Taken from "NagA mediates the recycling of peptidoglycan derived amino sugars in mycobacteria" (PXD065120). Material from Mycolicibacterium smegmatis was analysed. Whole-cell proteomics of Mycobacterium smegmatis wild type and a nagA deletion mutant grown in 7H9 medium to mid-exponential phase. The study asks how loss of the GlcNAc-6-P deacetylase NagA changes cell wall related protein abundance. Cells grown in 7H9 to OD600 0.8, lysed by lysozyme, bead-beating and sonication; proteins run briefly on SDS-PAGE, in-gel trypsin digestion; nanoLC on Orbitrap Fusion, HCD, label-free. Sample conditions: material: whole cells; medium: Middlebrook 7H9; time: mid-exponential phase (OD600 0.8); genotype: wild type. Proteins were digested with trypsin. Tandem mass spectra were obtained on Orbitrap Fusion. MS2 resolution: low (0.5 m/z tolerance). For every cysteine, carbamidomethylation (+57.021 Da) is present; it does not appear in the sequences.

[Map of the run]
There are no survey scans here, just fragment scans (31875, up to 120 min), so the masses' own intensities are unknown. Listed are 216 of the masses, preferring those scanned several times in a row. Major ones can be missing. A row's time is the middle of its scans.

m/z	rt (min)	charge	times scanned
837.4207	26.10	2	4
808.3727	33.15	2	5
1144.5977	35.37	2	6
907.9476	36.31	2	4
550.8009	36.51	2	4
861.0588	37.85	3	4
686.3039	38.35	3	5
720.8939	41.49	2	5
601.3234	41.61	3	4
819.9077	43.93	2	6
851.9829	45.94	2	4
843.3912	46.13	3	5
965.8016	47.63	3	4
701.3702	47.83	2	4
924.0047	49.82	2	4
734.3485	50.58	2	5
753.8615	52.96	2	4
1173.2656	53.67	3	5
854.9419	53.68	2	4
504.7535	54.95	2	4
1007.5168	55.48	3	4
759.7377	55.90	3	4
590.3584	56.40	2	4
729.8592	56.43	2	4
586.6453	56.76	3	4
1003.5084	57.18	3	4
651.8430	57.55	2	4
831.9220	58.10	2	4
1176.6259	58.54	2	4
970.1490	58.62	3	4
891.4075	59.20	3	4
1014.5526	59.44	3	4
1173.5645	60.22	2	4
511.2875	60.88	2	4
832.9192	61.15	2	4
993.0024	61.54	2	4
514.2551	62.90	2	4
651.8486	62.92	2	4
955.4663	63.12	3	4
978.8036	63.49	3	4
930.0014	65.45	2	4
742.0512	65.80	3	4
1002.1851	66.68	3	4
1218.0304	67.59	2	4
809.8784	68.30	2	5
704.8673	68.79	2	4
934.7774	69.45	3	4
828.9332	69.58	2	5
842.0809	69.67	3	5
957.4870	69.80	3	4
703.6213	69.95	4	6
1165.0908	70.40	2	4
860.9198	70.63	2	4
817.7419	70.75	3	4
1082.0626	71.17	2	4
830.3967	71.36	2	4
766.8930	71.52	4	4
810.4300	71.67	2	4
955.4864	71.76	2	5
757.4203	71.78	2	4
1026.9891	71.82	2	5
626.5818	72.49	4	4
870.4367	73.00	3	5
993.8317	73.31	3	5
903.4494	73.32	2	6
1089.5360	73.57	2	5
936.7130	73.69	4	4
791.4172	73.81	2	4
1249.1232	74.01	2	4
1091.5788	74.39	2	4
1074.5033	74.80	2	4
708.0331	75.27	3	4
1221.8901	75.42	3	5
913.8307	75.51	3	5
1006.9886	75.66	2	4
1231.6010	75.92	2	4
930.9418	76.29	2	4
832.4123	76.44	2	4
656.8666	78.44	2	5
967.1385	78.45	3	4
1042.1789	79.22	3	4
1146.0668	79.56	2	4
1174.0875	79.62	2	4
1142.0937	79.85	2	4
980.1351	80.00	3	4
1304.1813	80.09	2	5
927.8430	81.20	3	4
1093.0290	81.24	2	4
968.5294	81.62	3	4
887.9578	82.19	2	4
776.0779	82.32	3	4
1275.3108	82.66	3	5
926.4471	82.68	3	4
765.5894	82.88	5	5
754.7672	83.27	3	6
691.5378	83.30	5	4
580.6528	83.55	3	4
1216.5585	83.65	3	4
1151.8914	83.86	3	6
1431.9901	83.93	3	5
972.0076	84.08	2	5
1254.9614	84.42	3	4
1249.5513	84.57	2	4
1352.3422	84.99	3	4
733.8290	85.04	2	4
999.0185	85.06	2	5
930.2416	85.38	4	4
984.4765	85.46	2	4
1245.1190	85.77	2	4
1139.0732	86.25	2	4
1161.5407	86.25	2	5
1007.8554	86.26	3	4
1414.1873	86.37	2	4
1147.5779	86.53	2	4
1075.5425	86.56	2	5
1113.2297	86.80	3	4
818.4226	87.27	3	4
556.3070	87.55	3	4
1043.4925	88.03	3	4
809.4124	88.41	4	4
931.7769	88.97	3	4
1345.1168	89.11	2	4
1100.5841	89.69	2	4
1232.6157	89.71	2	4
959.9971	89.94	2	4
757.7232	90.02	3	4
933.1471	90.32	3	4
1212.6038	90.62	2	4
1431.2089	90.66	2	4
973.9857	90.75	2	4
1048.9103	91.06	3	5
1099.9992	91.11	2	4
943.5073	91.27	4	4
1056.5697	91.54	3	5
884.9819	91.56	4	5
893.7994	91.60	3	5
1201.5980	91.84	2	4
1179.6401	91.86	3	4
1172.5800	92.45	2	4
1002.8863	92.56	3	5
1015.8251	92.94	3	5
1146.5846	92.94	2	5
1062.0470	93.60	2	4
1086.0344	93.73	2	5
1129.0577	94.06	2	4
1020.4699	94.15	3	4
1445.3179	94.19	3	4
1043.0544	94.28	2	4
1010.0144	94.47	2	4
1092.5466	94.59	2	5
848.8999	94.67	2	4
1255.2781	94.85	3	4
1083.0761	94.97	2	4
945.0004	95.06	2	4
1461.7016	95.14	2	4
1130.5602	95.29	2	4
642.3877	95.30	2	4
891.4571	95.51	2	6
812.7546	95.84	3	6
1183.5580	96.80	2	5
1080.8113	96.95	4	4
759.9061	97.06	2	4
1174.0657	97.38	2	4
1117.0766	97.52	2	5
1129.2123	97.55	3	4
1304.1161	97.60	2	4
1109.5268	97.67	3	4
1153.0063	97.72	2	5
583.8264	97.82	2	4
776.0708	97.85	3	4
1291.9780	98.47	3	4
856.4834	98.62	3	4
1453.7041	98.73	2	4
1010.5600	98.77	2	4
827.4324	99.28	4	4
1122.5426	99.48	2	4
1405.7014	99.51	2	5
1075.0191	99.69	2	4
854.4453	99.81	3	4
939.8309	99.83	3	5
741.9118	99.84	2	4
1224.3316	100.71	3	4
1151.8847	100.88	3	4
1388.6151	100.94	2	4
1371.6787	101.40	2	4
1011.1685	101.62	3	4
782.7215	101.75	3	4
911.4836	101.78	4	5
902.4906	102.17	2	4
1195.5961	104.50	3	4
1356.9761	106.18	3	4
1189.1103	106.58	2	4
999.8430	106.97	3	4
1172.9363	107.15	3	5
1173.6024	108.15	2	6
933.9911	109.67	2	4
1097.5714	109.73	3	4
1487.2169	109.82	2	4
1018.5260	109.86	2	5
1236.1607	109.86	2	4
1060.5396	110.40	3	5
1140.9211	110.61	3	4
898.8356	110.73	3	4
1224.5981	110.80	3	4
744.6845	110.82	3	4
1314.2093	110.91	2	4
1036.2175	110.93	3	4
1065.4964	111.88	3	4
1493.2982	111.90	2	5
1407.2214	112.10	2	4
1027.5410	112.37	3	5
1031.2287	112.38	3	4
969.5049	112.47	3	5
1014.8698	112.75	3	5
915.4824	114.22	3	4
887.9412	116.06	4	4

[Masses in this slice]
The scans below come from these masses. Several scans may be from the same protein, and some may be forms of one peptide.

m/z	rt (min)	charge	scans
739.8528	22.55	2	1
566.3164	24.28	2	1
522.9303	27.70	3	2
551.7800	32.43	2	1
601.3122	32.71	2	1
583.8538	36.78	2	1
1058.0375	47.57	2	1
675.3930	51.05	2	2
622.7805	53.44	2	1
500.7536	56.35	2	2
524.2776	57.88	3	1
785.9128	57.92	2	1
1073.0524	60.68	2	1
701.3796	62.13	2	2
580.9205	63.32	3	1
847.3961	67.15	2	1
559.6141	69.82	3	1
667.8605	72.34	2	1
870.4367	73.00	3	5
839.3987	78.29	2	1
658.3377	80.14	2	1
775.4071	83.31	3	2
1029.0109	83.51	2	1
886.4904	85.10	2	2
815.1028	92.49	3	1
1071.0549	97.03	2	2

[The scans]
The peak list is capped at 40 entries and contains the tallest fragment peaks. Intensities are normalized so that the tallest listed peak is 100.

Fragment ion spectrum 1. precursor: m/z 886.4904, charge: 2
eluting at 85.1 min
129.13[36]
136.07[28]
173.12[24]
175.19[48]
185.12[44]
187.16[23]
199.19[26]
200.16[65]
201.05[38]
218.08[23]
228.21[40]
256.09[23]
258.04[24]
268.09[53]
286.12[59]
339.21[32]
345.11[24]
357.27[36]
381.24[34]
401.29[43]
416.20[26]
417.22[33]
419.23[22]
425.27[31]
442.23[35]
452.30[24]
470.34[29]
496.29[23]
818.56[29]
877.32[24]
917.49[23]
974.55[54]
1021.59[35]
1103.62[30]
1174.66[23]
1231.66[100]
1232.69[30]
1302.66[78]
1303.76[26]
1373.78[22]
ID: LATLAAGAEGVNTALMLR
Reliability: high
Marked peaks:
129.13[36] n/a
136.07[28] n/a
173.12[24] n/a
175.19[48] y1
185.12[44] b2
187.16[23] n/a
199.19[26] n/a
200.16[65] n/a
201.05[38] n/a
218.08[23] n/a
228.21[40] n/a
256.09[23] n/a
258.04[24] n/a
268.09[53] b3-H2O
286.12[59] b3
339.21[32] n/a
345.11[24] n/a
357.27[36] n/a
381.24[34] b4-H2O
401.29[43] y3-H2O
416.20[26] n/a
417.22[33] n/a
419.23[22] y3
425.27[31] n/a
442.23[35] n/a
452.30[24] b5-H2O
470.34[29] b5
496.29[23] n/a
818.56[29] y7
877.32[24] precursor-H2O++
917.49[23] y8
974.55[54] y9
1021.59[35] n/a
1103.62[30] y10
1174.66[23] y11
1231.66[100] y12
1232.69[30] y12 13C
1302.66[78] y13
1303.76[26] y13 13C
1373.78[22] y14

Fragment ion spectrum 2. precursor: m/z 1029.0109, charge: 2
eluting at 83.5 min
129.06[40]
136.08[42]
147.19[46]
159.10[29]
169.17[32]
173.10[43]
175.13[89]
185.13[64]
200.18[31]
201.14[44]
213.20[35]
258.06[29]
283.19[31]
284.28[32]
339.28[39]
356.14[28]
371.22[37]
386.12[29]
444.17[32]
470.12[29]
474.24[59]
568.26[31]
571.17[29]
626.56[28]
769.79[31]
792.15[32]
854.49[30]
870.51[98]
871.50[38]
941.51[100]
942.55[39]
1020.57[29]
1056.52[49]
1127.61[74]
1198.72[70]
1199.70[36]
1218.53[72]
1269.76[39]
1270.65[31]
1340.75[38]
ID: AEGSDLGSAAAADAPGLESVLR
Reliability: high
Marked peaks:
129.06[40] n/a
136.08[42] n/a
147.19[46] n/a
159.10[29] n/a
169.17[32] n/a
173.10[43] a2
175.13[89] y1
185.13[64] n/a
200.18[31] n/a
201.14[44] b2
213.20[35] n/a
258.06[29] b3
283.19[31] n/a
284.28[32] n/a
339.28[39] n/a
356.14[28] n/a
371.22[37] n/a
386.12[29] n/a
444.17[32] n/a
470.12[29] n/a
474.24[59] y4
568.26[31] n/a
571.17[29] n/a
626.56[28] y13-H2O++
769.79[31] n/a
792.15[32] n/a
854.49[30] n/a
870.51[98] y8
871.50[38] y8 13C
941.51[100] y9
942.55[39] y9 13C
1020.57[29] n/a
1056.52[49] y10
1127.61[74] y11
1198.72[70] y12
1199.70[36] y12 13C
1218.53[72] n/a
1269.76[39] y13
1270.65[31] y13 13C
1340.75[38] y14

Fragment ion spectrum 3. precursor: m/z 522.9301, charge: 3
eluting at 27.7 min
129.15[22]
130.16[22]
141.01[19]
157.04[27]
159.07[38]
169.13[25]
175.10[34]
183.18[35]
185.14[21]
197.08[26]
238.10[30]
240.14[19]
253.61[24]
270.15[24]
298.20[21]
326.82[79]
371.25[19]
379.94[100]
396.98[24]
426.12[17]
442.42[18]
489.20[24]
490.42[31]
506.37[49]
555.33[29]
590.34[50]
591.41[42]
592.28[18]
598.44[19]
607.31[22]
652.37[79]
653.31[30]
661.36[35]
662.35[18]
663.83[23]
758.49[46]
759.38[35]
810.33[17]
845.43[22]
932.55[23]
ID: SLLSAGAGTSEEFAAR
Reliability: fairly high
Marked peaks:
129.15[22] n/a
130.16[22] n/a
141.01[19] n/a
157.04[27] y1-H2O
159.07[38] y3++
169.13[25] n/a
175.10[34] y1
183.18[35] b2-H2O
185.14[21] n/a
197.08[26] n/a
238.10[30] n/a
240.14[19] n/a
253.61[24] n/a
270.15[24] n/a
298.20[21] n/a
326.82[79] n/a
371.25[19] n/a
379.94[100] b9++
396.98[24] n/a
426.12[17] n/a
442.42[18] n/a
489.20[24] n/a
490.42[31] n/a
506.37[49] n/a
555.33[29] n/a
590.34[50] n/a
591.41[42] n/a
592.28[18] n/a
598.44[19] n/a
607.31[22] n/a
652.37[79] b14-H2O++
653.31[30] n/a
661.36[35] b14++
662.35[18] n/a
663.83[23] n/a
758.49[46] b9
759.38[35] n/a
810.33[17] n/a
845.43[22] b10
932.55[23] n/a

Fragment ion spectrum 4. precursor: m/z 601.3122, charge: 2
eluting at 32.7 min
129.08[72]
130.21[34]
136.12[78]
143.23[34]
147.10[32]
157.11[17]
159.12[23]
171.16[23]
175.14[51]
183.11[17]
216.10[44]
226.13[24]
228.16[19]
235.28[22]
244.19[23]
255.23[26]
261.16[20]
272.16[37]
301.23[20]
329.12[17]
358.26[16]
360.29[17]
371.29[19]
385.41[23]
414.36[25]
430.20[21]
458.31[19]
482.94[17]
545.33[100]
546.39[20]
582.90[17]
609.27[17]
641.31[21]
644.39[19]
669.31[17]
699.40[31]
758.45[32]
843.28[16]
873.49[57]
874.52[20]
ID: TGGIDNVSSVPR
Reliability: high
Marked peaks:
129.08[72] n/a
130.21[34] n/a
136.12[78] n/a
143.23[34] n/a
147.10[32] n/a
157.11[17] y1-H2O
159.12[23] b2
171.16[23] n/a
175.14[51] y1
183.11[17] n/a
216.10[44] b3
226.13[24] n/a
228.16[19] n/a
235.28[22] n/a
244.19[23] n/a
255.23[26] y2-NH3
261.16[20] n/a
272.16[37] y2
301.23[20] a4
329.12[17] b4
358.26[16] n/a
360.29[17] n/a
371.29[19] y3
385.41[23] n/a
414.36[25] n/a
430.20[21] n/a
458.31[19] y4
482.94[17] n/a
545.33[100] y5
546.39[20] y5 13C
582.90[17] n/a
609.27[17] n/a
641.31[21] n/a
644.39[19] y6
669.31[17] n/a
699.40[31] n/a
758.45[32] y7
843.28[16] n/a
873.49[57] y8
874.52[20] y8 13C

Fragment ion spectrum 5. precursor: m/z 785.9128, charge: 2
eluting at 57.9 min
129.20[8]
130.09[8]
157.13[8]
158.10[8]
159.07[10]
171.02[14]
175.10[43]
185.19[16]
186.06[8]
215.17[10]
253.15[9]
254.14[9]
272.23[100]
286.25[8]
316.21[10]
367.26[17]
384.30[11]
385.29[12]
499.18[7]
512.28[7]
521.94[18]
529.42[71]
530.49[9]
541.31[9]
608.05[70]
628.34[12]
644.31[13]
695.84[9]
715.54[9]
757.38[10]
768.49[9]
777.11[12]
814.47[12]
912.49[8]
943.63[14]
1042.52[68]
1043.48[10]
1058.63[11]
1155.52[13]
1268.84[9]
ID: VAADRDEVADILAGR
Reliability: high
Marked peaks:
129.20[8] n/a
130.09[8] n/a
157.13[8] y1-H2O
158.10[8] n/a
159.07[10] n/a
171.02[14] b2
175.10[43] y1
185.19[16] n/a
186.06[8] n/a
215.17[10] y2-NH3
253.15[9] n/a
254.14[9] n/a
272.23[100] n/a
286.25[8] y3-NH3
316.21[10] n/a
367.26[17] n/a
384.30[11] n/a
385.29[12] n/a
499.18[7] n/a
512.28[7] y5-NH3
521.94[18] b10++
529.42[71] y5
530.49[9] y5 13C
541.31[9] n/a
608.05[70] y11++
628.34[12] b6
644.31[13] y6
695.84[9] n/a
715.54[9] y7
757.38[10] b7
768.49[9] n/a
777.11[12] precursor-H2O++
814.47[12] y8
912.49[8] n/a
943.63[14] y9
1042.52[68] b10
1043.48[10] b10 13C
1058.63[11] y10
1155.52[13] b11
1268.84[9] n/a

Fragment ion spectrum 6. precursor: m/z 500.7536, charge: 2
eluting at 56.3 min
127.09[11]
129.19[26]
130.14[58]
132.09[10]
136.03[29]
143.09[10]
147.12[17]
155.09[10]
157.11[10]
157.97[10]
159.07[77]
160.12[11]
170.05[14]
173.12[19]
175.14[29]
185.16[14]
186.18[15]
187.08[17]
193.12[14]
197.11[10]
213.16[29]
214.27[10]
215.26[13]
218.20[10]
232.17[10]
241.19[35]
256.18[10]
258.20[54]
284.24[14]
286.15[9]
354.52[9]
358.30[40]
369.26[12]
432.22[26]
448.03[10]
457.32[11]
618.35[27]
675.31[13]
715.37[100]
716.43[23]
ID: WVPWQER
Reliability: high
Marked peaks:
127.09[11] n/a
129.19[26] n/a
130.14[58] n/a
132.09[10] n/a
136.03[29] n/a
143.09[10] n/a
147.12[17] n/a
155.09[10] n/a
157.11[10] y1-H2O
157.97[10] n/a
159.07[77] n/a
160.12[11] n/a
170.05[14] n/a
173.12[19] n/a
175.14[29] y1
185.16[14] n/a
186.18[15] n/a
187.08[17] n/a
193.12[14] n/a
197.11[10] n/a
213.16[29] n/a
214.27[10] n/a
215.26[13] n/a
218.20[10] n/a
232.17[10] n/a
241.19[35] n/a
256.18[10] n/a
258.20[54] a2
284.24[14] n/a
286.15[9] b2
354.52[9] n/a
358.30[40] y5++
369.26[12] n/a
432.22[26] y3
448.03[10] n/a
457.32[11] n/a
618.35[27] y4
675.31[13] n/a
715.37[100] y5
716.43[23] y5 13C

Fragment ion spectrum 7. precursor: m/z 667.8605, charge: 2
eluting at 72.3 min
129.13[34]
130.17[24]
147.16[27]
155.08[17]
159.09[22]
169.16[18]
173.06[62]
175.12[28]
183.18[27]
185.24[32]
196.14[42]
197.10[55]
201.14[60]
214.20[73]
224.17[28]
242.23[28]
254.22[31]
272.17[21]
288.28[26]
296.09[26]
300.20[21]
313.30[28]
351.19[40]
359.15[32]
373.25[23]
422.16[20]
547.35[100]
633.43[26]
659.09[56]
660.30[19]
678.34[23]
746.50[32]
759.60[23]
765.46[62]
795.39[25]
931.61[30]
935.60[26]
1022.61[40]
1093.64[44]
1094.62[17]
ID: QLASGLSMPVGFK
Reliability: high
Marked peaks:
129.13[34] y1-H2O
130.17[24] n/a
147.16[27] y1
155.08[17] n/a
159.09[22] n/a
169.16[18] n/a
173.06[62] n/a
175.12[28] n/a
183.18[27] n/a
185.24[32] n/a
196.14[42] n/a
197.10[55] n/a
201.14[60] n/a
214.20[73] a2
224.17[28] b2-H2O
242.23[28] b2
254.22[31] n/a
272.17[21] n/a
288.28[26] n/a
296.09[26] b3-NH3
300.20[21] n/a
313.30[28] b3
351.19[40] y3
359.15[32] n/a
373.25[23] n/a
422.16[20] n/a
547.35[100] y5
633.43[26] n/a
659.09[56] precursor-H2O++
660.30[19] n/a
678.34[23] y6
746.50[32] n/a
759.60[23] n/a
765.46[62] y7
795.39[25] n/a
931.61[30] n/a
935.60[26] y9
1022.61[40] y10
1093.64[44] y11
1094.62[17] y11 13C

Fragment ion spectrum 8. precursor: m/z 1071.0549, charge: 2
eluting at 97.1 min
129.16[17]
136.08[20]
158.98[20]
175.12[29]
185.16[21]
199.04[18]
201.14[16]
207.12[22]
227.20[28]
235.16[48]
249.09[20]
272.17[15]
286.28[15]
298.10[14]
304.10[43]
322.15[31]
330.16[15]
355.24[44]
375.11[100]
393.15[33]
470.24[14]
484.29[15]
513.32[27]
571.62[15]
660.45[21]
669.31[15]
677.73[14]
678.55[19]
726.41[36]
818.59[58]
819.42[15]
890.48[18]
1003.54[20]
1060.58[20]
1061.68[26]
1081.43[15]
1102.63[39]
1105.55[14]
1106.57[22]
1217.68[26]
ID: SFSAIPSPHDVLTEFPLGAR
Reliability: high
Marked peaks:
129.16[17] n/a
136.08[20] n/a
158.98[20] n/a
175.12[29] y1
185.16[21] n/a
199.04[18] n/a
201.14[16] n/a
207.12[22] a2
227.20[28] n/a
235.16[48] b2
249.09[20] n/a
272.17[15] n/a
286.28[15] n/a
298.10[14] n/a
304.10[43] b3-H2O
322.15[31] b3
330.16[15] n/a
355.24[44] n/a
375.11[100] b4-H2O
393.15[33] b4
470.24[14] n/a
484.29[15] n/a
513.32[27] y5
571.62[15] n/a
660.45[21] y6
669.31[15] n/a
677.73[14] n/a
678.55[19] n/a
726.41[36] y13++
818.59[58] y15++
819.42[15] n/a
890.48[18] y8
1003.54[20] y9
1060.58[20] n/a
1061.68[26] n/a
1081.43[15] n/a
1102.63[39] y10
1105.55[14] n/a
1106.57[22] n/a
1217.68[26] y11

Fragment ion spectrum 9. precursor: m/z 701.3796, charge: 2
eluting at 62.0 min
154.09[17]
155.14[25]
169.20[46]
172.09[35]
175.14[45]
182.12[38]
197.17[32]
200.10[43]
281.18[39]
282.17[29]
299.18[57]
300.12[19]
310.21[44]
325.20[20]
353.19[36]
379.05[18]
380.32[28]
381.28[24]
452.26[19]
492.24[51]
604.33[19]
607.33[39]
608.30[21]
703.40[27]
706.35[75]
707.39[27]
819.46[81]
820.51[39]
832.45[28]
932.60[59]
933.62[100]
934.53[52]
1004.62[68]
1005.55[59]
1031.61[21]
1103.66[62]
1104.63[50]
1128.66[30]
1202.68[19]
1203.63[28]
ID: QAVVATEVAQMVR
Reliability: high
Marked peaks:
154.09[17] n/a
155.14[25] n/a
169.20[46] n/a
172.09[35] a2
175.14[45] y1
182.12[38] b2-H2O
197.17[32] n/a
200.10[43] b2
281.18[39] b3-H2O
282.17[29] n/a
299.18[57] b3
300.12[19] n/a
310.21[44] n/a
325.20[20] n/a
353.19[36] n/a
379.05[18] n/a
380.32[28] b4-H2O
381.28[24] n/a
452.26[19] b5-NH3
492.24[51] n/a
604.33[19] y5
607.33[39] n/a
608.30[21] n/a
703.40[27] y6
706.35[75] n/a
707.39[27] n/a
819.46[81] n/a
820.51[39] n/a
832.45[28] y7
932.60[59] n/a
933.62[100] y8
934.53[52] y8 13C
1004.62[68] y9
1005.55[59] n/a
1031.61[21] n/a
1103.66[62] y10
1104.63[50] y10 13C
1128.66[30] b11
1202.68[19] y11
1203.63[28] n/a

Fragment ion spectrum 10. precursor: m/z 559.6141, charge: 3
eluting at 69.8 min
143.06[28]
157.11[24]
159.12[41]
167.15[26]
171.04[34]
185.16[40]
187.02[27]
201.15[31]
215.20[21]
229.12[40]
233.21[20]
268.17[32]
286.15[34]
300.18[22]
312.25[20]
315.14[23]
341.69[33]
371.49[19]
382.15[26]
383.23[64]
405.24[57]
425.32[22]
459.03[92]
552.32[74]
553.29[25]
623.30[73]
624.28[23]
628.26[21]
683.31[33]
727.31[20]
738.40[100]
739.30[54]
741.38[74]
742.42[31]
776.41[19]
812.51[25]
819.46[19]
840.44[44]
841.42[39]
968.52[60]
ID: IFVHEDVVDAFTER
Reliability: fairly high
Marked peaks:
143.06[28] n/a
157.11[24] y1-H2O
159.12[41] n/a
167.15[26] n/a
171.04[34] n/a
185.16[40] n/a
187.02[27] n/a
201.15[31] n/a
215.20[21] n/a
229.12[40] n/a
233.21[20] a2
268.17[32] n/a
286.15[34] n/a
300.18[22] n/a
312.25[20] y5++
315.14[23] n/a
341.69[33] n/a
371.49[19] b6++
382.15[26] n/a
383.23[64] n/a
405.24[57] y3
425.32[22] n/a
459.03[92] n/a
552.32[74] y4
553.29[25] y4 13C
623.30[73] y5
624.28[23] y5 13C
628.26[21] n/a
683.31[33] n/a
727.31[20] n/a
738.40[100] y6
739.30[54] y6 13C
741.38[74] b6
742.42[31] b6 13C
776.41[19] n/a
812.51[25] n/a
819.46[19] y7-H2O
840.44[44] b7
841.42[39] n/a
968.52[60] n/a

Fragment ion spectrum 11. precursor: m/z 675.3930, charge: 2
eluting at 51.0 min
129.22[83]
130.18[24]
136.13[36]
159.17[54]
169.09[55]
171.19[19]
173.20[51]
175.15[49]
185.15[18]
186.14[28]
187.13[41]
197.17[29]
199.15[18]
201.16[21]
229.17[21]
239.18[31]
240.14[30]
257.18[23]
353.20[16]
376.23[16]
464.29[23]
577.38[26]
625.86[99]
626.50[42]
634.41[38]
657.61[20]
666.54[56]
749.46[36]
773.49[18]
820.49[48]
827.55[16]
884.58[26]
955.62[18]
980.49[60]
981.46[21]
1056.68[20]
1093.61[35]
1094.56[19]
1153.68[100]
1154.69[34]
ID: VPPTAGPTEIIVR
Reliability: high
Marked peaks:
129.22[83] n/a
130.18[24] n/a
136.13[36] n/a
159.17[54] n/a
169.09[55] a2
171.19[19] n/a
173.20[51] n/a
175.15[49] y1
185.15[18] n/a
186.14[28] n/a
187.13[41] n/a
197.17[29] b2
199.15[18] n/a
201.16[21] n/a
229.17[21] n/a
239.18[31] n/a
240.14[30] n/a
257.18[23] y2-NH3
353.20[16] n/a
376.23[16] n/a
464.29[23] n/a
577.38[26] y11++
625.86[99] y12++
626.50[42] n/a
634.41[38] n/a
657.61[20] n/a
666.54[56] precursor-H2O++
749.46[36] n/a
773.49[18] n/a
820.49[48] n/a
827.55[16] y7
884.58[26] y8
955.62[18] y9
980.49[60] n/a
981.46[21] n/a
1056.68[20] y10
1093.61[35] n/a
1094.56[19] n/a
1153.68[100] y11
1154.69[34] y11 13C

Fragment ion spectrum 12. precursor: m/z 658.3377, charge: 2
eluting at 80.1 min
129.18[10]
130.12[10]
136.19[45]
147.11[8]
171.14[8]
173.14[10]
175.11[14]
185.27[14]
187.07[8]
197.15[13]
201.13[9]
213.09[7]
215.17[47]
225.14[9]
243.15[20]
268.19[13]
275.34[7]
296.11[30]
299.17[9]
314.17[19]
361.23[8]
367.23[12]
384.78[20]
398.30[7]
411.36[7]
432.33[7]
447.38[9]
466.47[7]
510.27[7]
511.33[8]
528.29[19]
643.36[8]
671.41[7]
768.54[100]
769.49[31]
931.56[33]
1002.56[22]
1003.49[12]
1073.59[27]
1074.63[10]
ID: ELAAYPTFTFR
Reliability: high
Marked peaks:
129.18[10] n/a
130.12[10] n/a
136.19[45] immonium Y
147.11[8] n/a
171.14[8] n/a
173.14[10] n/a
175.11[14] y1
185.27[14] n/a
187.07[8] n/a
197.15[13] n/a
201.13[9] n/a
213.09[7] n/a
215.17[47] a2
225.14[9] b2-H2O
243.15[20] b2
268.19[13] n/a
275.34[7] n/a
296.11[30] b3-H2O
299.17[9] n/a
314.17[19] b3
361.23[8] n/a
367.23[12] b4-H2O
384.78[20] y6++
398.30[7] n/a
411.36[7] n/a
432.33[7] n/a
447.38[9] n/a
466.47[7] y7++
510.27[7] n/a
511.33[8] n/a
528.29[19] y9-H2O++
643.36[8] n/a
671.41[7] y5
768.54[100] y6
769.49[31] y6 13C
931.56[33] y7
1002.56[22] y8
1003.49[12] y8 13C
1073.59[27] y9
1074.63[10] y9 13C

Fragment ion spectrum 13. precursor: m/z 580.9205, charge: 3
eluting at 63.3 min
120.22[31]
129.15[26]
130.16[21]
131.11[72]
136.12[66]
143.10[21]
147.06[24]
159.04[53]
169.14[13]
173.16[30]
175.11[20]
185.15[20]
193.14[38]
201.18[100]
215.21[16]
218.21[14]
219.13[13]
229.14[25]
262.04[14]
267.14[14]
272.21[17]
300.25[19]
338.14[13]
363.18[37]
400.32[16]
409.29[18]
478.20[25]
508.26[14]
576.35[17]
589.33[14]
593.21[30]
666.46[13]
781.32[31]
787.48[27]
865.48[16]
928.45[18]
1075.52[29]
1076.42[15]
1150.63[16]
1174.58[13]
ID: SAAAEHVFFGMDDMGR
Reliability: high
Marked peaks:
120.22[31] immonium F
129.15[26] n/a
130.16[21] n/a
131.11[72] a2
136.12[66] n/a
143.10[21] n/a
147.06[24] n/a
159.04[53] b2
169.14[13] n/a
173.16[30] n/a
175.11[20] y1
185.15[20] n/a
193.14[38] n/a
201.18[100] n/a
215.21[16] n/a
218.21[14] n/a
219.13[13] n/a
229.14[25] n/a
262.04[14] n/a
267.14[14] n/a
272.21[17] n/a
300.25[19] n/a
338.14[13] n/a
363.18[37] y3
400.32[16] n/a
409.29[18] n/a
478.20[25] y4
508.26[14] n/a
576.35[17] n/a
589.33[14] n/a
593.21[30] y5
666.46[13] b7
781.32[31] y7
787.48[27] n/a
865.48[16] n/a
928.45[18] y8
1075.52[29] y9
1076.42[15] y9 13C
1150.63[16] n/a
1174.58[13] y10

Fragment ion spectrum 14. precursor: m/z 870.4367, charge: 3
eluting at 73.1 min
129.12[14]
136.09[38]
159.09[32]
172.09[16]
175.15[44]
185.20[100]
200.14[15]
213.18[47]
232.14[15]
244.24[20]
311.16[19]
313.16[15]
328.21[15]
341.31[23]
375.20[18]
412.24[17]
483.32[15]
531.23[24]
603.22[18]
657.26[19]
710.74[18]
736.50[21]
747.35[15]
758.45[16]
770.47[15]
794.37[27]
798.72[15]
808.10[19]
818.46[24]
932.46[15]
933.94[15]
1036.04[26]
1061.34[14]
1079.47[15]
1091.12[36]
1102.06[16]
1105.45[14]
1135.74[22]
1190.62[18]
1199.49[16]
ID: ADTRSDTSSAPTPATQPGEKKPGPGR
Reliability: low
Next best: IVQAQIDEVVHNAIHGLDHDEEK (very low)
The fragments do not clearly separate these candidates.
Marked peaks (best match):
129.12[14] n/a
136.09[38] n/a
159.09[32] a2
172.09[16] n/a
175.15[44] y1
185.20[100] n/a
200.14[15] n/a
213.18[47] n/a
232.14[15] y2
244.24[20] n/a
311.16[19] y3-H2O
313.16[15] n/a
328.21[15] n/a
341.31[23] n/a
375.20[18] n/a
412.24[17] n/a
483.32[15] y5
531.23[24] b5
603.22[18] n/a
657.26[19] n/a
710.74[18] y14++
736.50[21] n/a
747.35[15] b7
758.45[16] n/a
770.47[15] n/a
794.37[27] b16++
798.72[15] n/a
808.10[19] n/a
818.46[24] n/a
932.46[15] y19++
933.94[15] n/a
1036.04[26] n/a
1061.34[14] n/a
1079.47[15] n/a
1091.12[36] n/a
1102.06[16] n/a
1105.45[14] n/a
1135.74[22] n/a
1190.62[18] b12
1199.49[16] n/a

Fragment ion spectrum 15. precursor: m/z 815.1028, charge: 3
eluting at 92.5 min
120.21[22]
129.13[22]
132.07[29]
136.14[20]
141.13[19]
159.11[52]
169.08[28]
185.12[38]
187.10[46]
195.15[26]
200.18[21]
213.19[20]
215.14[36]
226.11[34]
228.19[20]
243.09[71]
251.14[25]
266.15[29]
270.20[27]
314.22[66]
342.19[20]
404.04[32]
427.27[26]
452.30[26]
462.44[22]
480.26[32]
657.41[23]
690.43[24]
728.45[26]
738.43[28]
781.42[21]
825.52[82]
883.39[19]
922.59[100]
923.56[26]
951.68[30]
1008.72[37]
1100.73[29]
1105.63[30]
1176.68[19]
ID: TLLIDAGEPSNGVAPAIGGLLGHDR
Reliability: fairly high
Marked peaks:
120.21[22] n/a
129.13[22] n/a
132.07[29] n/a
136.14[20] n/a
141.13[19] n/a
159.11[52] n/a
169.08[28] n/a
185.12[38] n/a
187.10[46] a2
195.15[26] n/a
200.18[21] n/a
213.19[20] n/a
215.14[36] b2
226.11[34] n/a
228.19[20] n/a
243.09[71] n/a
251.14[25] n/a
266.15[29] n/a
270.20[27] n/a
314.22[66] n/a
342.19[20] n/a
404.04[32] n/a
427.27[26] y3
452.30[26] n/a
462.44[22] n/a
480.26[32] n/a
657.41[23] n/a
690.43[24] n/a
728.45[26] n/a
738.43[28] n/a
781.42[21] n/a
825.52[82] n/a
883.39[19] n/a
922.59[100] n/a
923.56[26] n/a
951.68[30] n/a
1008.72[37] y10
1100.73[29] n/a
1105.63[30] y11
1176.68[19] y12

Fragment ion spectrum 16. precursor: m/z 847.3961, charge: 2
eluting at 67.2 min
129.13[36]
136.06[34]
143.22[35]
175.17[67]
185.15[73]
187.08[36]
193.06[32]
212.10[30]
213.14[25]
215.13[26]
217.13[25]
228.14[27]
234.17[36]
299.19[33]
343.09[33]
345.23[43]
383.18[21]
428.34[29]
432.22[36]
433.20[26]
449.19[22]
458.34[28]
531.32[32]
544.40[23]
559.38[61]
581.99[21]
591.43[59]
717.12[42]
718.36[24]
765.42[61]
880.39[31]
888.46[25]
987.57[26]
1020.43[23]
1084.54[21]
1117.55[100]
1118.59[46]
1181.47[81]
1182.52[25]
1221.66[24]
ID: GLINDPGM(ox)DGTFDVAR
Reliability: fairly high
Marked peaks:
129.13[36] n/a
136.06[34] n/a
143.22[35] a2
175.17[67] y1
185.15[73] n/a
187.08[36] n/a
193.06[32] n/a
212.10[30] n/a
213.14[25] n/a
215.13[26] n/a
217.13[25] n/a
228.14[27] y2-H2O
234.17[36] n/a
299.19[33] n/a
343.09[33] n/a
345.23[43] y3
383.18[21] n/a
428.34[29] n/a
432.22[36] n/a
433.20[26] n/a
449.19[22] n/a
458.34[28] n/a
531.32[32] n/a
544.40[23] n/a
559.38[61] n/a
581.99[21] n/a
591.43[59] y11++
717.12[42] n/a
718.36[24] n/a
765.42[61] y7
880.39[31] y8
888.46[25] n/a
987.57[26] n/a
1020.43[23] n/a
1084.54[21] y10
1117.55[100] n/a
1118.59[46] n/a
1181.47[81] y11
1182.52[25] y11 13C
1221.66[24] n/a

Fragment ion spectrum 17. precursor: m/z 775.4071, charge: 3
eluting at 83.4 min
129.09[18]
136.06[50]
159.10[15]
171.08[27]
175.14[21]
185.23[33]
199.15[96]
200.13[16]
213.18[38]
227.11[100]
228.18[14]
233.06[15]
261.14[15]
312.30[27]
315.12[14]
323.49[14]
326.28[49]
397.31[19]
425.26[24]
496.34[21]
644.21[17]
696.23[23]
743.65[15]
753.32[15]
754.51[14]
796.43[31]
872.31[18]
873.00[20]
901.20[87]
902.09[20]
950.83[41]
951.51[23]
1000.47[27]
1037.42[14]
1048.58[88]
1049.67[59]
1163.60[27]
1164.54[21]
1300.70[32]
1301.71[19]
ID: LLVVVGPCSVHDPAAALEYASR
Reliability: high
Marked peaks:
129.09[18] n/a
136.06[50] immonium Y
159.10[15] n/a
171.08[27] n/a
175.14[21] y1
185.23[33] n/a
199.15[96] a2
200.13[16] n/a
213.18[38] b4++
227.11[100] b2
228.18[14] n/a
233.06[15] n/a
261.14[15] n/a
312.30[27] n/a
315.12[14] y3-H2O
323.49[14] n/a
326.28[49] b3
397.31[19] a4
425.26[24] b4
496.34[21] y4
644.21[17] n/a
696.23[23] n/a
743.65[15] y14++
753.32[15] n/a
754.51[14] n/a
796.43[31] n/a
872.31[18] y16++
873.00[20] n/a
901.20[87] y17++
902.09[20] n/a
950.83[41] y18++
951.51[23] y9
1000.47[27] y19++
1037.42[14] n/a
1048.58[88] y10
1049.67[59] n/a
1163.60[27] y11
1164.54[21] y11 13C
1300.70[32] y12
1301.71[19] y12 13C

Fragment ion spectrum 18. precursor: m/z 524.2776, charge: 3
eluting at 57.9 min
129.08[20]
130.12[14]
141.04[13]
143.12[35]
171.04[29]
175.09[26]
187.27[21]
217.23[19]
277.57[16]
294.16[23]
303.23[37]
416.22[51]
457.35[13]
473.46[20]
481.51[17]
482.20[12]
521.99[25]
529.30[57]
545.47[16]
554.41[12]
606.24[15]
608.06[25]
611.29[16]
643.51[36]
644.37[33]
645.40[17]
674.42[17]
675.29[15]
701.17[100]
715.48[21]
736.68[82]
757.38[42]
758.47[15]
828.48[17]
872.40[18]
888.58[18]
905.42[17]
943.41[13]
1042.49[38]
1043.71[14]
The same neutral mass as scan 5, at another charge and at about the same time. The peaks in common include scan 5's b10, b10++, y1, y5, y6, y7, y9 and y11++.
ID: VAADRDEVADILAGR
Reliability: high
Marked peaks:
129.08[20] n/a
130.12[14] n/a
141.04[13] n/a
143.12[35] a2
171.04[29] b2
175.09[26] y1
187.27[21] n/a
217.23[19] n/a
277.57[16] n/a
294.16[23] n/a
303.23[37] y3
416.22[51] y4
457.35[13] n/a
473.46[20] n/a
481.51[17] n/a
482.20[12] n/a
521.99[25] b10++
529.30[57] y5
545.47[16] n/a
554.41[12] n/a
606.24[15] n/a
608.06[25] y11++
611.29[16] b6-NH3
643.51[36] n/a
644.37[33] y6
645.40[17] y6 13C
674.42[17] n/a
675.29[15] n/a
701.17[100] y13++
715.48[21] y7
736.68[82] y14++
757.38[42] b7
758.47[15] b7 13C
828.48[17] n/a
872.40[18] n/a
888.58[18] n/a
905.42[17] n/a
943.41[13] y9
1042.49[38] b10
1043.71[14] n/a

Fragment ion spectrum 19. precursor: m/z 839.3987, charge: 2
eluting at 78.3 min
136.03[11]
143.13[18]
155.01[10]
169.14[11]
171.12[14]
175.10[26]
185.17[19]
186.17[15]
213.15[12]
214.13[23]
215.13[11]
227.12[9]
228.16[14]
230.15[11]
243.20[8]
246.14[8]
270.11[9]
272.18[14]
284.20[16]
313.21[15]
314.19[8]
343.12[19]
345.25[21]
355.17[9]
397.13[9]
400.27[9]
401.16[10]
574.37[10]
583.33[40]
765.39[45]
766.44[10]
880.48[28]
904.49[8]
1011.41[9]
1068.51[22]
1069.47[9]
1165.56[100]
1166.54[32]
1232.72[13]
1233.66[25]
Against scan 16, the neutral mass is about 15.99 Da lighter. Recurring here: that scan's y1, y3, y7 and y8. Moved by the same mass, divided by the ion's charge: that scan's y10 to 1068.51, y11 to 1165.56, y11++ to 583.33.
ID: GLINDPGMDGTFDVAR
Reliability: high
Marked peaks:
136.03[11] n/a
143.13[18] a2
155.01[10] n/a
169.14[11] n/a
171.12[14] b2
175.10[26] y1
185.17[19] n/a
186.17[15] n/a
213.15[12] n/a
214.13[23] n/a
215.13[11] n/a
227.12[9] n/a
228.16[14] y2-H2O
230.15[11] n/a
243.20[8] n/a
246.14[8] y2
270.11[9] n/a
272.18[14] n/a
284.20[16] b3
313.21[15] n/a
314.19[8] n/a
343.12[19] n/a
345.25[21] y3
355.17[9] n/a
397.13[9] n/a
400.27[9] n/a
401.16[10] n/a
574.37[10] n/a
583.33[40] y11++
765.39[45] y7
766.44[10] y7 13C
880.48[28] y8
904.49[8] n/a
1011.41[9] y9
1068.51[22] y10
1069.47[9] y10 13C
1165.56[100] y11
1166.54[32] y11 13C
1232.72[13] n/a
1233.66[25] n/a

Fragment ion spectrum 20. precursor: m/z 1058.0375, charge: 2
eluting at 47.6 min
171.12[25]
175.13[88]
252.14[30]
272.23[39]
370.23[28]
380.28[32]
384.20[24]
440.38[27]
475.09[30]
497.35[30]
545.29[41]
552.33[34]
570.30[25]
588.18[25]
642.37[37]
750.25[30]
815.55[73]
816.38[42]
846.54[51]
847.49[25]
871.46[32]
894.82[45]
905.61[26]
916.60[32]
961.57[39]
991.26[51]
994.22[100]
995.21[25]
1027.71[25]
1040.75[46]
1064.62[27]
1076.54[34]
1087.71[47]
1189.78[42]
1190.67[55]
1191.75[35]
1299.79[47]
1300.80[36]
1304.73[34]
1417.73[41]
ID: GAPTAGGSVLDLDDGSQVTAKR
Reliability: fairly high
Marked peaks:
171.12[25] n/a
175.13[88] y1
252.14[30] n/a
272.23[39] n/a
370.23[28] a5
380.28[32] b5-H2O
384.20[24] n/a
440.38[27] n/a
475.09[30] n/a
497.35[30] n/a
545.29[41] n/a
552.33[34] n/a
570.30[25] n/a
588.18[25] n/a
642.37[37] n/a
750.25[30] y14-H2O++
815.55[73] n/a
816.38[42] n/a
846.54[51] y8
847.49[25] y8 13C
871.46[32] n/a
894.82[45] n/a
905.61[26] n/a
916.60[32] n/a
961.57[39] y9
991.26[51] n/a
994.22[100] y20++
995.21[25] n/a
1027.71[25] n/a
1040.75[46] n/a
1064.62[27] n/a
1076.54[34] y10
1087.71[47] n/a
1189.78[42] y11
1190.67[55] n/a
1191.75[35] n/a
1299.79[47] n/a
1300.80[36] n/a
1304.73[34] y12
1417.73[41] y13

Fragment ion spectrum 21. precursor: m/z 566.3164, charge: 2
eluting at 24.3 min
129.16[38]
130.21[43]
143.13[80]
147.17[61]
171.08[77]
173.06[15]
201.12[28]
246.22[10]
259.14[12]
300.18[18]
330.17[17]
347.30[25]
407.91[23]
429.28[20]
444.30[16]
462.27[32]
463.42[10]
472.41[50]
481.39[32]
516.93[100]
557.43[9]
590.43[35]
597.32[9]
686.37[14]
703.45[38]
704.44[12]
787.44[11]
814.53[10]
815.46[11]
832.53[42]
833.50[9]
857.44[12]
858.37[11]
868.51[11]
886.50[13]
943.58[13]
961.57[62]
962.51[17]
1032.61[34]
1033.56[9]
ID: VAEELKDTVK
Reliability: high
Marked peaks:
129.16[38] y1-H2O
130.21[43] n/a
143.13[80] a2
147.17[61] y1
171.08[77] b2
173.06[15] n/a
201.12[28] n/a
246.22[10] y2
259.14[12] n/a
300.18[18] b3
330.17[17] y3-NH3
347.30[25] y3
407.91[23] y7-H2O++
429.28[20] b4
444.30[16] y4-H2O
462.27[32] y4
463.42[10] y4 13C
472.41[50] n/a
481.39[32] y8++
516.93[100] y9++
557.43[9] precursor-H2O++
590.43[35] y5
597.32[9] n/a
686.37[14] y6-NH3
703.45[38] y6
704.44[12] y6 13C
787.44[11] n/a
814.53[10] y7-H2O
815.46[11] y7-NH3
832.53[42] y7
833.50[9] y7 13C
857.44[12] n/a
858.37[11] n/a
868.51[11] b8-H2O
886.50[13] b8
943.58[13] y8-H2O
961.57[62] y8
962.51[17] y8 13C
1032.61[34] y9
1033.56[9] y9 13C

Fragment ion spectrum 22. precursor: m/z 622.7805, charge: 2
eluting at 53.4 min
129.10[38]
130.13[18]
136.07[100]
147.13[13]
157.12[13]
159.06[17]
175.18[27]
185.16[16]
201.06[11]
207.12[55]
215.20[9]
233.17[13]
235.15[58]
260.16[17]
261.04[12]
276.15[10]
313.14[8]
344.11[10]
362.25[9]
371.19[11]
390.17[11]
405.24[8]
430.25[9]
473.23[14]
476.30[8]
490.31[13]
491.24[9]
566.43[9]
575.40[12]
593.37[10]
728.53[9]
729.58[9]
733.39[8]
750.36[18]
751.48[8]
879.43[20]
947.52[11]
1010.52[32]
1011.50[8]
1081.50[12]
ID: YAMEEMTELK
Reliability: high
Marked peaks:
129.10[38] y1-H2O
130.13[18] n/a
136.07[100] n/a
147.13[13] y1
157.12[13] n/a
159.06[17] n/a
175.18[27] n/a
185.16[16] n/a
201.06[11] n/a
207.12[55] a2
215.20[9] n/a
233.17[13] n/a
235.15[58] b2
260.16[17] y2
261.04[12] n/a
276.15[10] n/a
313.14[8] n/a
344.11[10] n/a
362.25[9] n/a
371.19[11] y3-H2O
390.17[11] n/a
405.24[8] n/a
430.25[9] n/a
473.23[14] y4-NH3
476.30[8] n/a
490.31[13] y4
491.24[9] n/a
566.43[9] n/a
575.40[12] n/a
593.37[10] n/a
728.53[9] n/a
729.58[9] n/a
733.39[8] y6-NH3
750.36[18] y6
751.48[8] y6 13C
879.43[20] y7
947.52[11] n/a
1010.52[32] y8
1011.50[8] y8 13C
1081.50[12] y9

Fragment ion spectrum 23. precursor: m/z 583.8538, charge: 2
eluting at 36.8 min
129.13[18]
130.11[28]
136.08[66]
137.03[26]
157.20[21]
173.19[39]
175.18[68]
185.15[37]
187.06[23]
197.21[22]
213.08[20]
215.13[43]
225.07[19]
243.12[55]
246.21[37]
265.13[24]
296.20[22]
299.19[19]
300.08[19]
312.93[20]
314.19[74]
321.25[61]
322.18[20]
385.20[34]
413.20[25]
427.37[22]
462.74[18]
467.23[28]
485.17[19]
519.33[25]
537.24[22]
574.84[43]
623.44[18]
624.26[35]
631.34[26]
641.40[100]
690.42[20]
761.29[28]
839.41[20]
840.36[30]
ID: ELAVIPVGGRR
Reliability: high
Marked peaks:
129.13[18] n/a
130.11[28] n/a
136.08[66] n/a
137.03[26] n/a
157.20[21] n/a
173.19[39] n/a
175.18[68] y1
185.15[37] n/a
187.06[23] n/a
197.21[22] n/a
213.08[20] n/a
215.13[43] a2
225.07[19] b2-H2O
243.12[55] b2
246.21[37] n/a
265.13[24] n/a
296.20[22] b3-H2O
299.19[19] n/a
300.08[19] n/a
312.93[20] n/a
314.19[74] b3
321.25[61] y6++
322.18[20] n/a
385.20[34] n/a
413.20[25] b4
427.37[22] y8++ or y4-H2O
462.74[18] y9++
467.23[28] n/a
485.17[19] n/a
519.33[25] y10++
537.24[22] n/a
574.84[43] precursor-H2O++
623.44[18] b6
624.26[35] n/a
631.34[26] n/a
641.40[100] y6
690.42[20] n/a
761.29[28] n/a
839.41[20] n/a
840.36[30] n/a

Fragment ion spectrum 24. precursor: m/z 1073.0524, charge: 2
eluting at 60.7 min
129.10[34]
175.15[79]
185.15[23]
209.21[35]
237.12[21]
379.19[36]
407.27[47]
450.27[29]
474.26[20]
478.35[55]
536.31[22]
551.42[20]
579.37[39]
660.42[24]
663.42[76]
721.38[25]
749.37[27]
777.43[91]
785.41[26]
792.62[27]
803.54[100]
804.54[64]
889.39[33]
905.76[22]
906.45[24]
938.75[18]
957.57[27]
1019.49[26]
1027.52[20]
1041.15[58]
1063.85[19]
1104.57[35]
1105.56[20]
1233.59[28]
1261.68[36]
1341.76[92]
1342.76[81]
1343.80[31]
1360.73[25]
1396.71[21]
ID: GIVHATVAYEGAAIEPVYER
Reliability: high
Marked peaks:
129.10[34] n/a
175.15[79] y1
185.15[23] n/a
209.21[35] n/a
237.12[21] n/a
379.19[36] n/a
407.27[47] b4
450.27[29] a5 or y3-NH3
474.26[20] n/a
478.35[55] b5
536.31[22] n/a
551.42[20] a6
579.37[39] b6
660.42[24] b7-H2O
663.42[76] y5
721.38[25] a8
749.37[27] b8
777.43[91] n/a
785.41[26] n/a
792.62[27] n/a
803.54[100] n/a
804.54[64] n/a
889.39[33] n/a
905.76[22] n/a
906.45[24] n/a
938.75[18] y17++
957.57[27] n/a
1019.49[26] n/a
1027.52[20] n/a
1041.15[58] n/a
1063.85[19] precursor-H2O++
1104.57[35] y10
1105.56[20] y10 13C
1233.59[28] y11
1261.68[36] n/a
1341.76[92] n/a
1342.76[81] n/a
1343.80[31] n/a
1360.73[25] n/a
1396.71[21] y12

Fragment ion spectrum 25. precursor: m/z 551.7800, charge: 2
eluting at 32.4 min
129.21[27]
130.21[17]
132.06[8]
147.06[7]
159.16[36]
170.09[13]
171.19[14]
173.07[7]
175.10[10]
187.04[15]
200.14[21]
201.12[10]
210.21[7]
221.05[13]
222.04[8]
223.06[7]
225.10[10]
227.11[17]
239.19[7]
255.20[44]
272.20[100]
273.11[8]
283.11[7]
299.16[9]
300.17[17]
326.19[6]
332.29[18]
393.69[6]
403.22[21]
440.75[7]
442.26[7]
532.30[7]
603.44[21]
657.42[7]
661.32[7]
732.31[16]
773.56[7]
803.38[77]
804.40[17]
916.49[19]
ID: WIAEAEAGGAK
Reliability: high
Marked peaks:
129.21[27] n/a
130.21[17] n/a
132.06[8] n/a
147.06[7] y1
159.16[36] n/a
170.09[13] n/a
171.19[14] n/a
173.07[7] n/a
175.10[10] n/a
187.04[15] n/a
200.14[21] y2-H2O
201.12[10] n/a
210.21[7] n/a
221.05[13] n/a
222.04[8] n/a
223.06[7] n/a
225.10[10] n/a
227.11[17] n/a
239.19[7] n/a
255.20[44] n/a
272.20[100] a2
273.11[8] n/a
283.11[7] b2-NH3
299.16[9] n/a
300.17[17] b2
326.19[6] n/a
332.29[18] y4
393.69[6] n/a
403.22[21] y5
440.75[7] n/a
442.26[7] n/a
532.30[7] y6
603.44[21] y7
657.42[7] n/a
661.32[7] n/a
732.31[16] y8
773.56[7] n/a
803.38[77] y9
804.40[17] y9 13C
916.49[19] y10

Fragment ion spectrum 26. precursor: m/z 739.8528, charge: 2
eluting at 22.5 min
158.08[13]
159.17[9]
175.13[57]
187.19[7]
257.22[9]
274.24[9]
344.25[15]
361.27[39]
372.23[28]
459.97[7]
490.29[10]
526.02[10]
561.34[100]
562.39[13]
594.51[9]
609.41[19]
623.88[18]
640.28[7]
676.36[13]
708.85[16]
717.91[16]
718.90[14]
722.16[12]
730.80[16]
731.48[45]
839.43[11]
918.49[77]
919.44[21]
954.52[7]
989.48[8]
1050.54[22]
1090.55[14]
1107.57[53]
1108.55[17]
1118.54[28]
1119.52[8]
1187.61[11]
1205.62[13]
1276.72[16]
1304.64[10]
ID: GGTRGPNYDAESVR
Reliability: high
Marked peaks:
158.08[13] y1-NH3
159.17[9] n/a
175.13[57] y1
187.19[7] n/a
257.22[9] y2-NH3
274.24[9] y2
344.25[15] a4 or y3-NH3
361.27[39] y3
372.23[28] b4
459.97[7] b9++
490.29[10] y4
526.02[10] y9++
561.34[100] y5
562.39[13] y5 13C
594.51[9] n/a
609.41[19] n/a
623.88[18] n/a
640.28[7] b7
676.36[13] y6
708.85[16] n/a
717.91[16] n/a
718.90[14] n/a
722.16[12] n/a
730.80[16] precursor-H2O++
731.48[45] n/a
839.43[11] y7
918.49[77] b9
919.44[21] b9 13C
954.52[7] n/a
989.48[8] b10
1050.54[22] y9
1090.55[14] y10-NH3 or a11
1107.57[53] y10
1108.55[17] y10 13C
1118.54[28] b11
1119.52[8] b11 13C
1187.61[11] b12-H2O
1205.62[13] b12
1276.72[16] n/a
1304.64[10] b13

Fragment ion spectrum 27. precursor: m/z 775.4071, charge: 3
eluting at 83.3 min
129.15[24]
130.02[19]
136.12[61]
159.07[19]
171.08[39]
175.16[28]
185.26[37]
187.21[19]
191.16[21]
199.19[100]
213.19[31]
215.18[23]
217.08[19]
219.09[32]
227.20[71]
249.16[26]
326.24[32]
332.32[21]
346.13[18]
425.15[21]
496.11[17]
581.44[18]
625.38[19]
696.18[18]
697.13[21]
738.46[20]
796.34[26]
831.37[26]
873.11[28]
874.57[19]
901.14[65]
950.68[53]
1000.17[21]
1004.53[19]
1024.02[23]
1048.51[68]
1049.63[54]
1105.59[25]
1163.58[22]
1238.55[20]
Same precursor as scan 17 and at about the same time. Shared peaks include that scan's b4++, y1, y4, y10, y11, y17++, y18++ and y19++.
ID: LLVVVGPCSVHDPAAALEYASR
Reliability: high
Marked peaks:
129.15[24] n/a
130.02[19] n/a
136.12[61] immonium Y
159.07[19] n/a
171.08[39] n/a
175.16[28] y1
185.26[37] n/a
187.21[19] n/a
191.16[21] n/a
199.19[100] a2
213.19[31] b4++
215.18[23] n/a
217.08[19] n/a
219.09[32] n/a
227.20[71] b2
249.16[26] n/a
326.24[32] b3
332.32[21] n/a
346.13[18] n/a
425.15[21] n/a
496.11[17] y4
581.44[18] b6 or b11++
625.38[19] y5
696.18[18] n/a
697.13[21] n/a
738.46[20] y6
796.34[26] n/a
831.37[26] n/a
873.11[28] n/a
874.57[19] n/a
901.14[65] y17++
950.68[53] y18++
1000.17[21] y19++
1004.53[19] n/a
1024.02[23] n/a
1048.51[68] y10
1049.63[54] n/a
1105.59[25] n/a
1163.58[22] y11
1238.55[20] n/a

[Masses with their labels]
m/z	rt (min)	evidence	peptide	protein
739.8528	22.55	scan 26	GGTRGPNYDAESVR	Phospho-2-dehydro-3-deoxyheptonate aldolase (I7G0N8)
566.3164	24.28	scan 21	VAEELKDTVK	Phospho-2-dehydro-3-deoxyheptonate aldolase (I7G0N8)
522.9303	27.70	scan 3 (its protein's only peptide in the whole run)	SLLSAGAGTSEEFAAR	Acyl-CoA dehydrogenase (A0R527) (rests on one peptide)
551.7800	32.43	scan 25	WIAEAEAGGAK	Aldehyde Dehydrogenase (I7FAK0)
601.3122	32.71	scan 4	TGGIDNVSSVPR	SIMPL domain-containing protein (A0R5J6)
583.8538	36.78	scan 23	ELAVIPVGGRR	Aldehyde Dehydrogenase (I7FAK0)
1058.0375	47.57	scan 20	GAPTAGGSVLDLDDGSQVTAKR	FAD-dependent pyridine nucleotide-disulfide oxidoreductase (I7FDY6)
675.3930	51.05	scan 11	VPPTAGPTEIIVR	SIMPL domain-containing protein (A0R5J6)
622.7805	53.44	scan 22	YAMEEMTELK	Aldehyde Dehydrogenase (I7FAK0)
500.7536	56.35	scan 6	WVPWQER	DUF3027 domain-containing protein (A0R436)
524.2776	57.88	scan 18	VAADRDEVADILAGR	Phospho-2-dehydro-3-deoxyheptonate aldolase (I7G0N8)
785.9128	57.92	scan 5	VAADRDEVADILAGR	Phospho-2-dehydro-3-deoxyheptonate aldolase (I7G0N8)
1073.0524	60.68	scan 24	GIVHATVAYEGAAIEPVYER	SIMPL domain-containing protein (A0R5J6)
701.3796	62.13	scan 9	QAVVATEVAQMVR	Phospho-2-dehydro-3-deoxyheptonate aldolase (I7G0N8)
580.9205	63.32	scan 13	SAAAEHVFFGMDDMGR	Phospho-2-dehydro-3-deoxyheptonate aldolase (I7G0N8)
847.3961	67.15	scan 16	GLINDPGM(ox)DGTFDVAR	Phospho-2-dehydro-3-deoxyheptonate aldolase (I7G0N8)
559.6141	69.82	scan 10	IFVHEDVVDAFTER	Aldehyde Dehydrogenase (I7FAK0)
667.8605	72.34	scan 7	QLASGLSMPVGFK	Phospho-2-dehydro-3-deoxyheptonate aldolase (I7G0N8)
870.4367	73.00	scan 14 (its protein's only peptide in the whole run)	ADTRSDTSSAPTPATQPGEKKPGPGR (only a guess)	MutT/NUDIX family protein (I7FW08), if the peptide is right (rests on one peptide)
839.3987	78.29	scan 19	GLINDPGMDGTFDVAR	Phospho-2-dehydro-3-deoxyheptonate aldolase (I7G0N8)
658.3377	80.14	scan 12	ELAAYPTFTFR	FAD-dependent pyridine nucleotide-disulfide oxidoreductase (I7FDY6)
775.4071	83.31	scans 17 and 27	LLVVVGPCSVHDPAAALEYASR	Phospho-2-dehydro-3-deoxyheptonate aldolase (I7G0N8)
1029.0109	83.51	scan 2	AEGSDLGSAAAADAPGLESVLR	DUF3027 domain-containing protein (A0R436)
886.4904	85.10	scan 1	LATLAAGAEGVNTALMLR	FAD-dependent pyridine nucleotide-disulfide oxidoreductase (I7FDY6)
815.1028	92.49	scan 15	TLLIDAGEPSNGVAPAIGGLLGHDR	FAD-dependent pyridine nucleotide-disulfide oxidoreductase (I7FDY6)
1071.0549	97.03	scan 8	SFSAIPSPHDVLTEFPLGAR	Phospho-2-dehydro-3-deoxyheptonate aldolase (I7G0N8)

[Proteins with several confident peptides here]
- Scans 1, 12, 15 and 20: 4 peptides of FAD-dependent pyridine nucleotide-disulfide oxidoreductase (MSMEI_0652, I7FDY6). These scans cover residues 30-54, 67-77, 84-105 and 146-163 of its 313 residues.
- Scans 2 and 6: 2 peptides of DUF3027 domain-containing protein (MSMEG_5691, A0R436). These scans cover residues 8-29 and 110-116 of its 261 residues.
- Scans 4, 11 and 24: 3 peptides of SIMPL domain-containing protein (MSMEG_6215, A0R5J6). These scans cover residues 2-26 and 38-57 of its 241 residues.
- Scans 5, 7, 8, 9, 13, 16, 17, 18, 19, 21, 26 and 27: 9 peptides of Phospho-2-dehydro-3-deoxyheptonate aldolase (MSMEI_2729, I7G0N8). These scans cover residues 19-38, 43-57, 61-82, 86-95, 113-128, 181-193, 209-224, 242-255 and 286-298 of its 350 residues.
- Scans 10, 22, 23 and 25: 4 peptides of Aldehyde Dehydrogenase (MSMEI_2110, I7FAK0). These scans cover residues 39-49, 296-309, 344-354 and 466-475 of its 480 residues.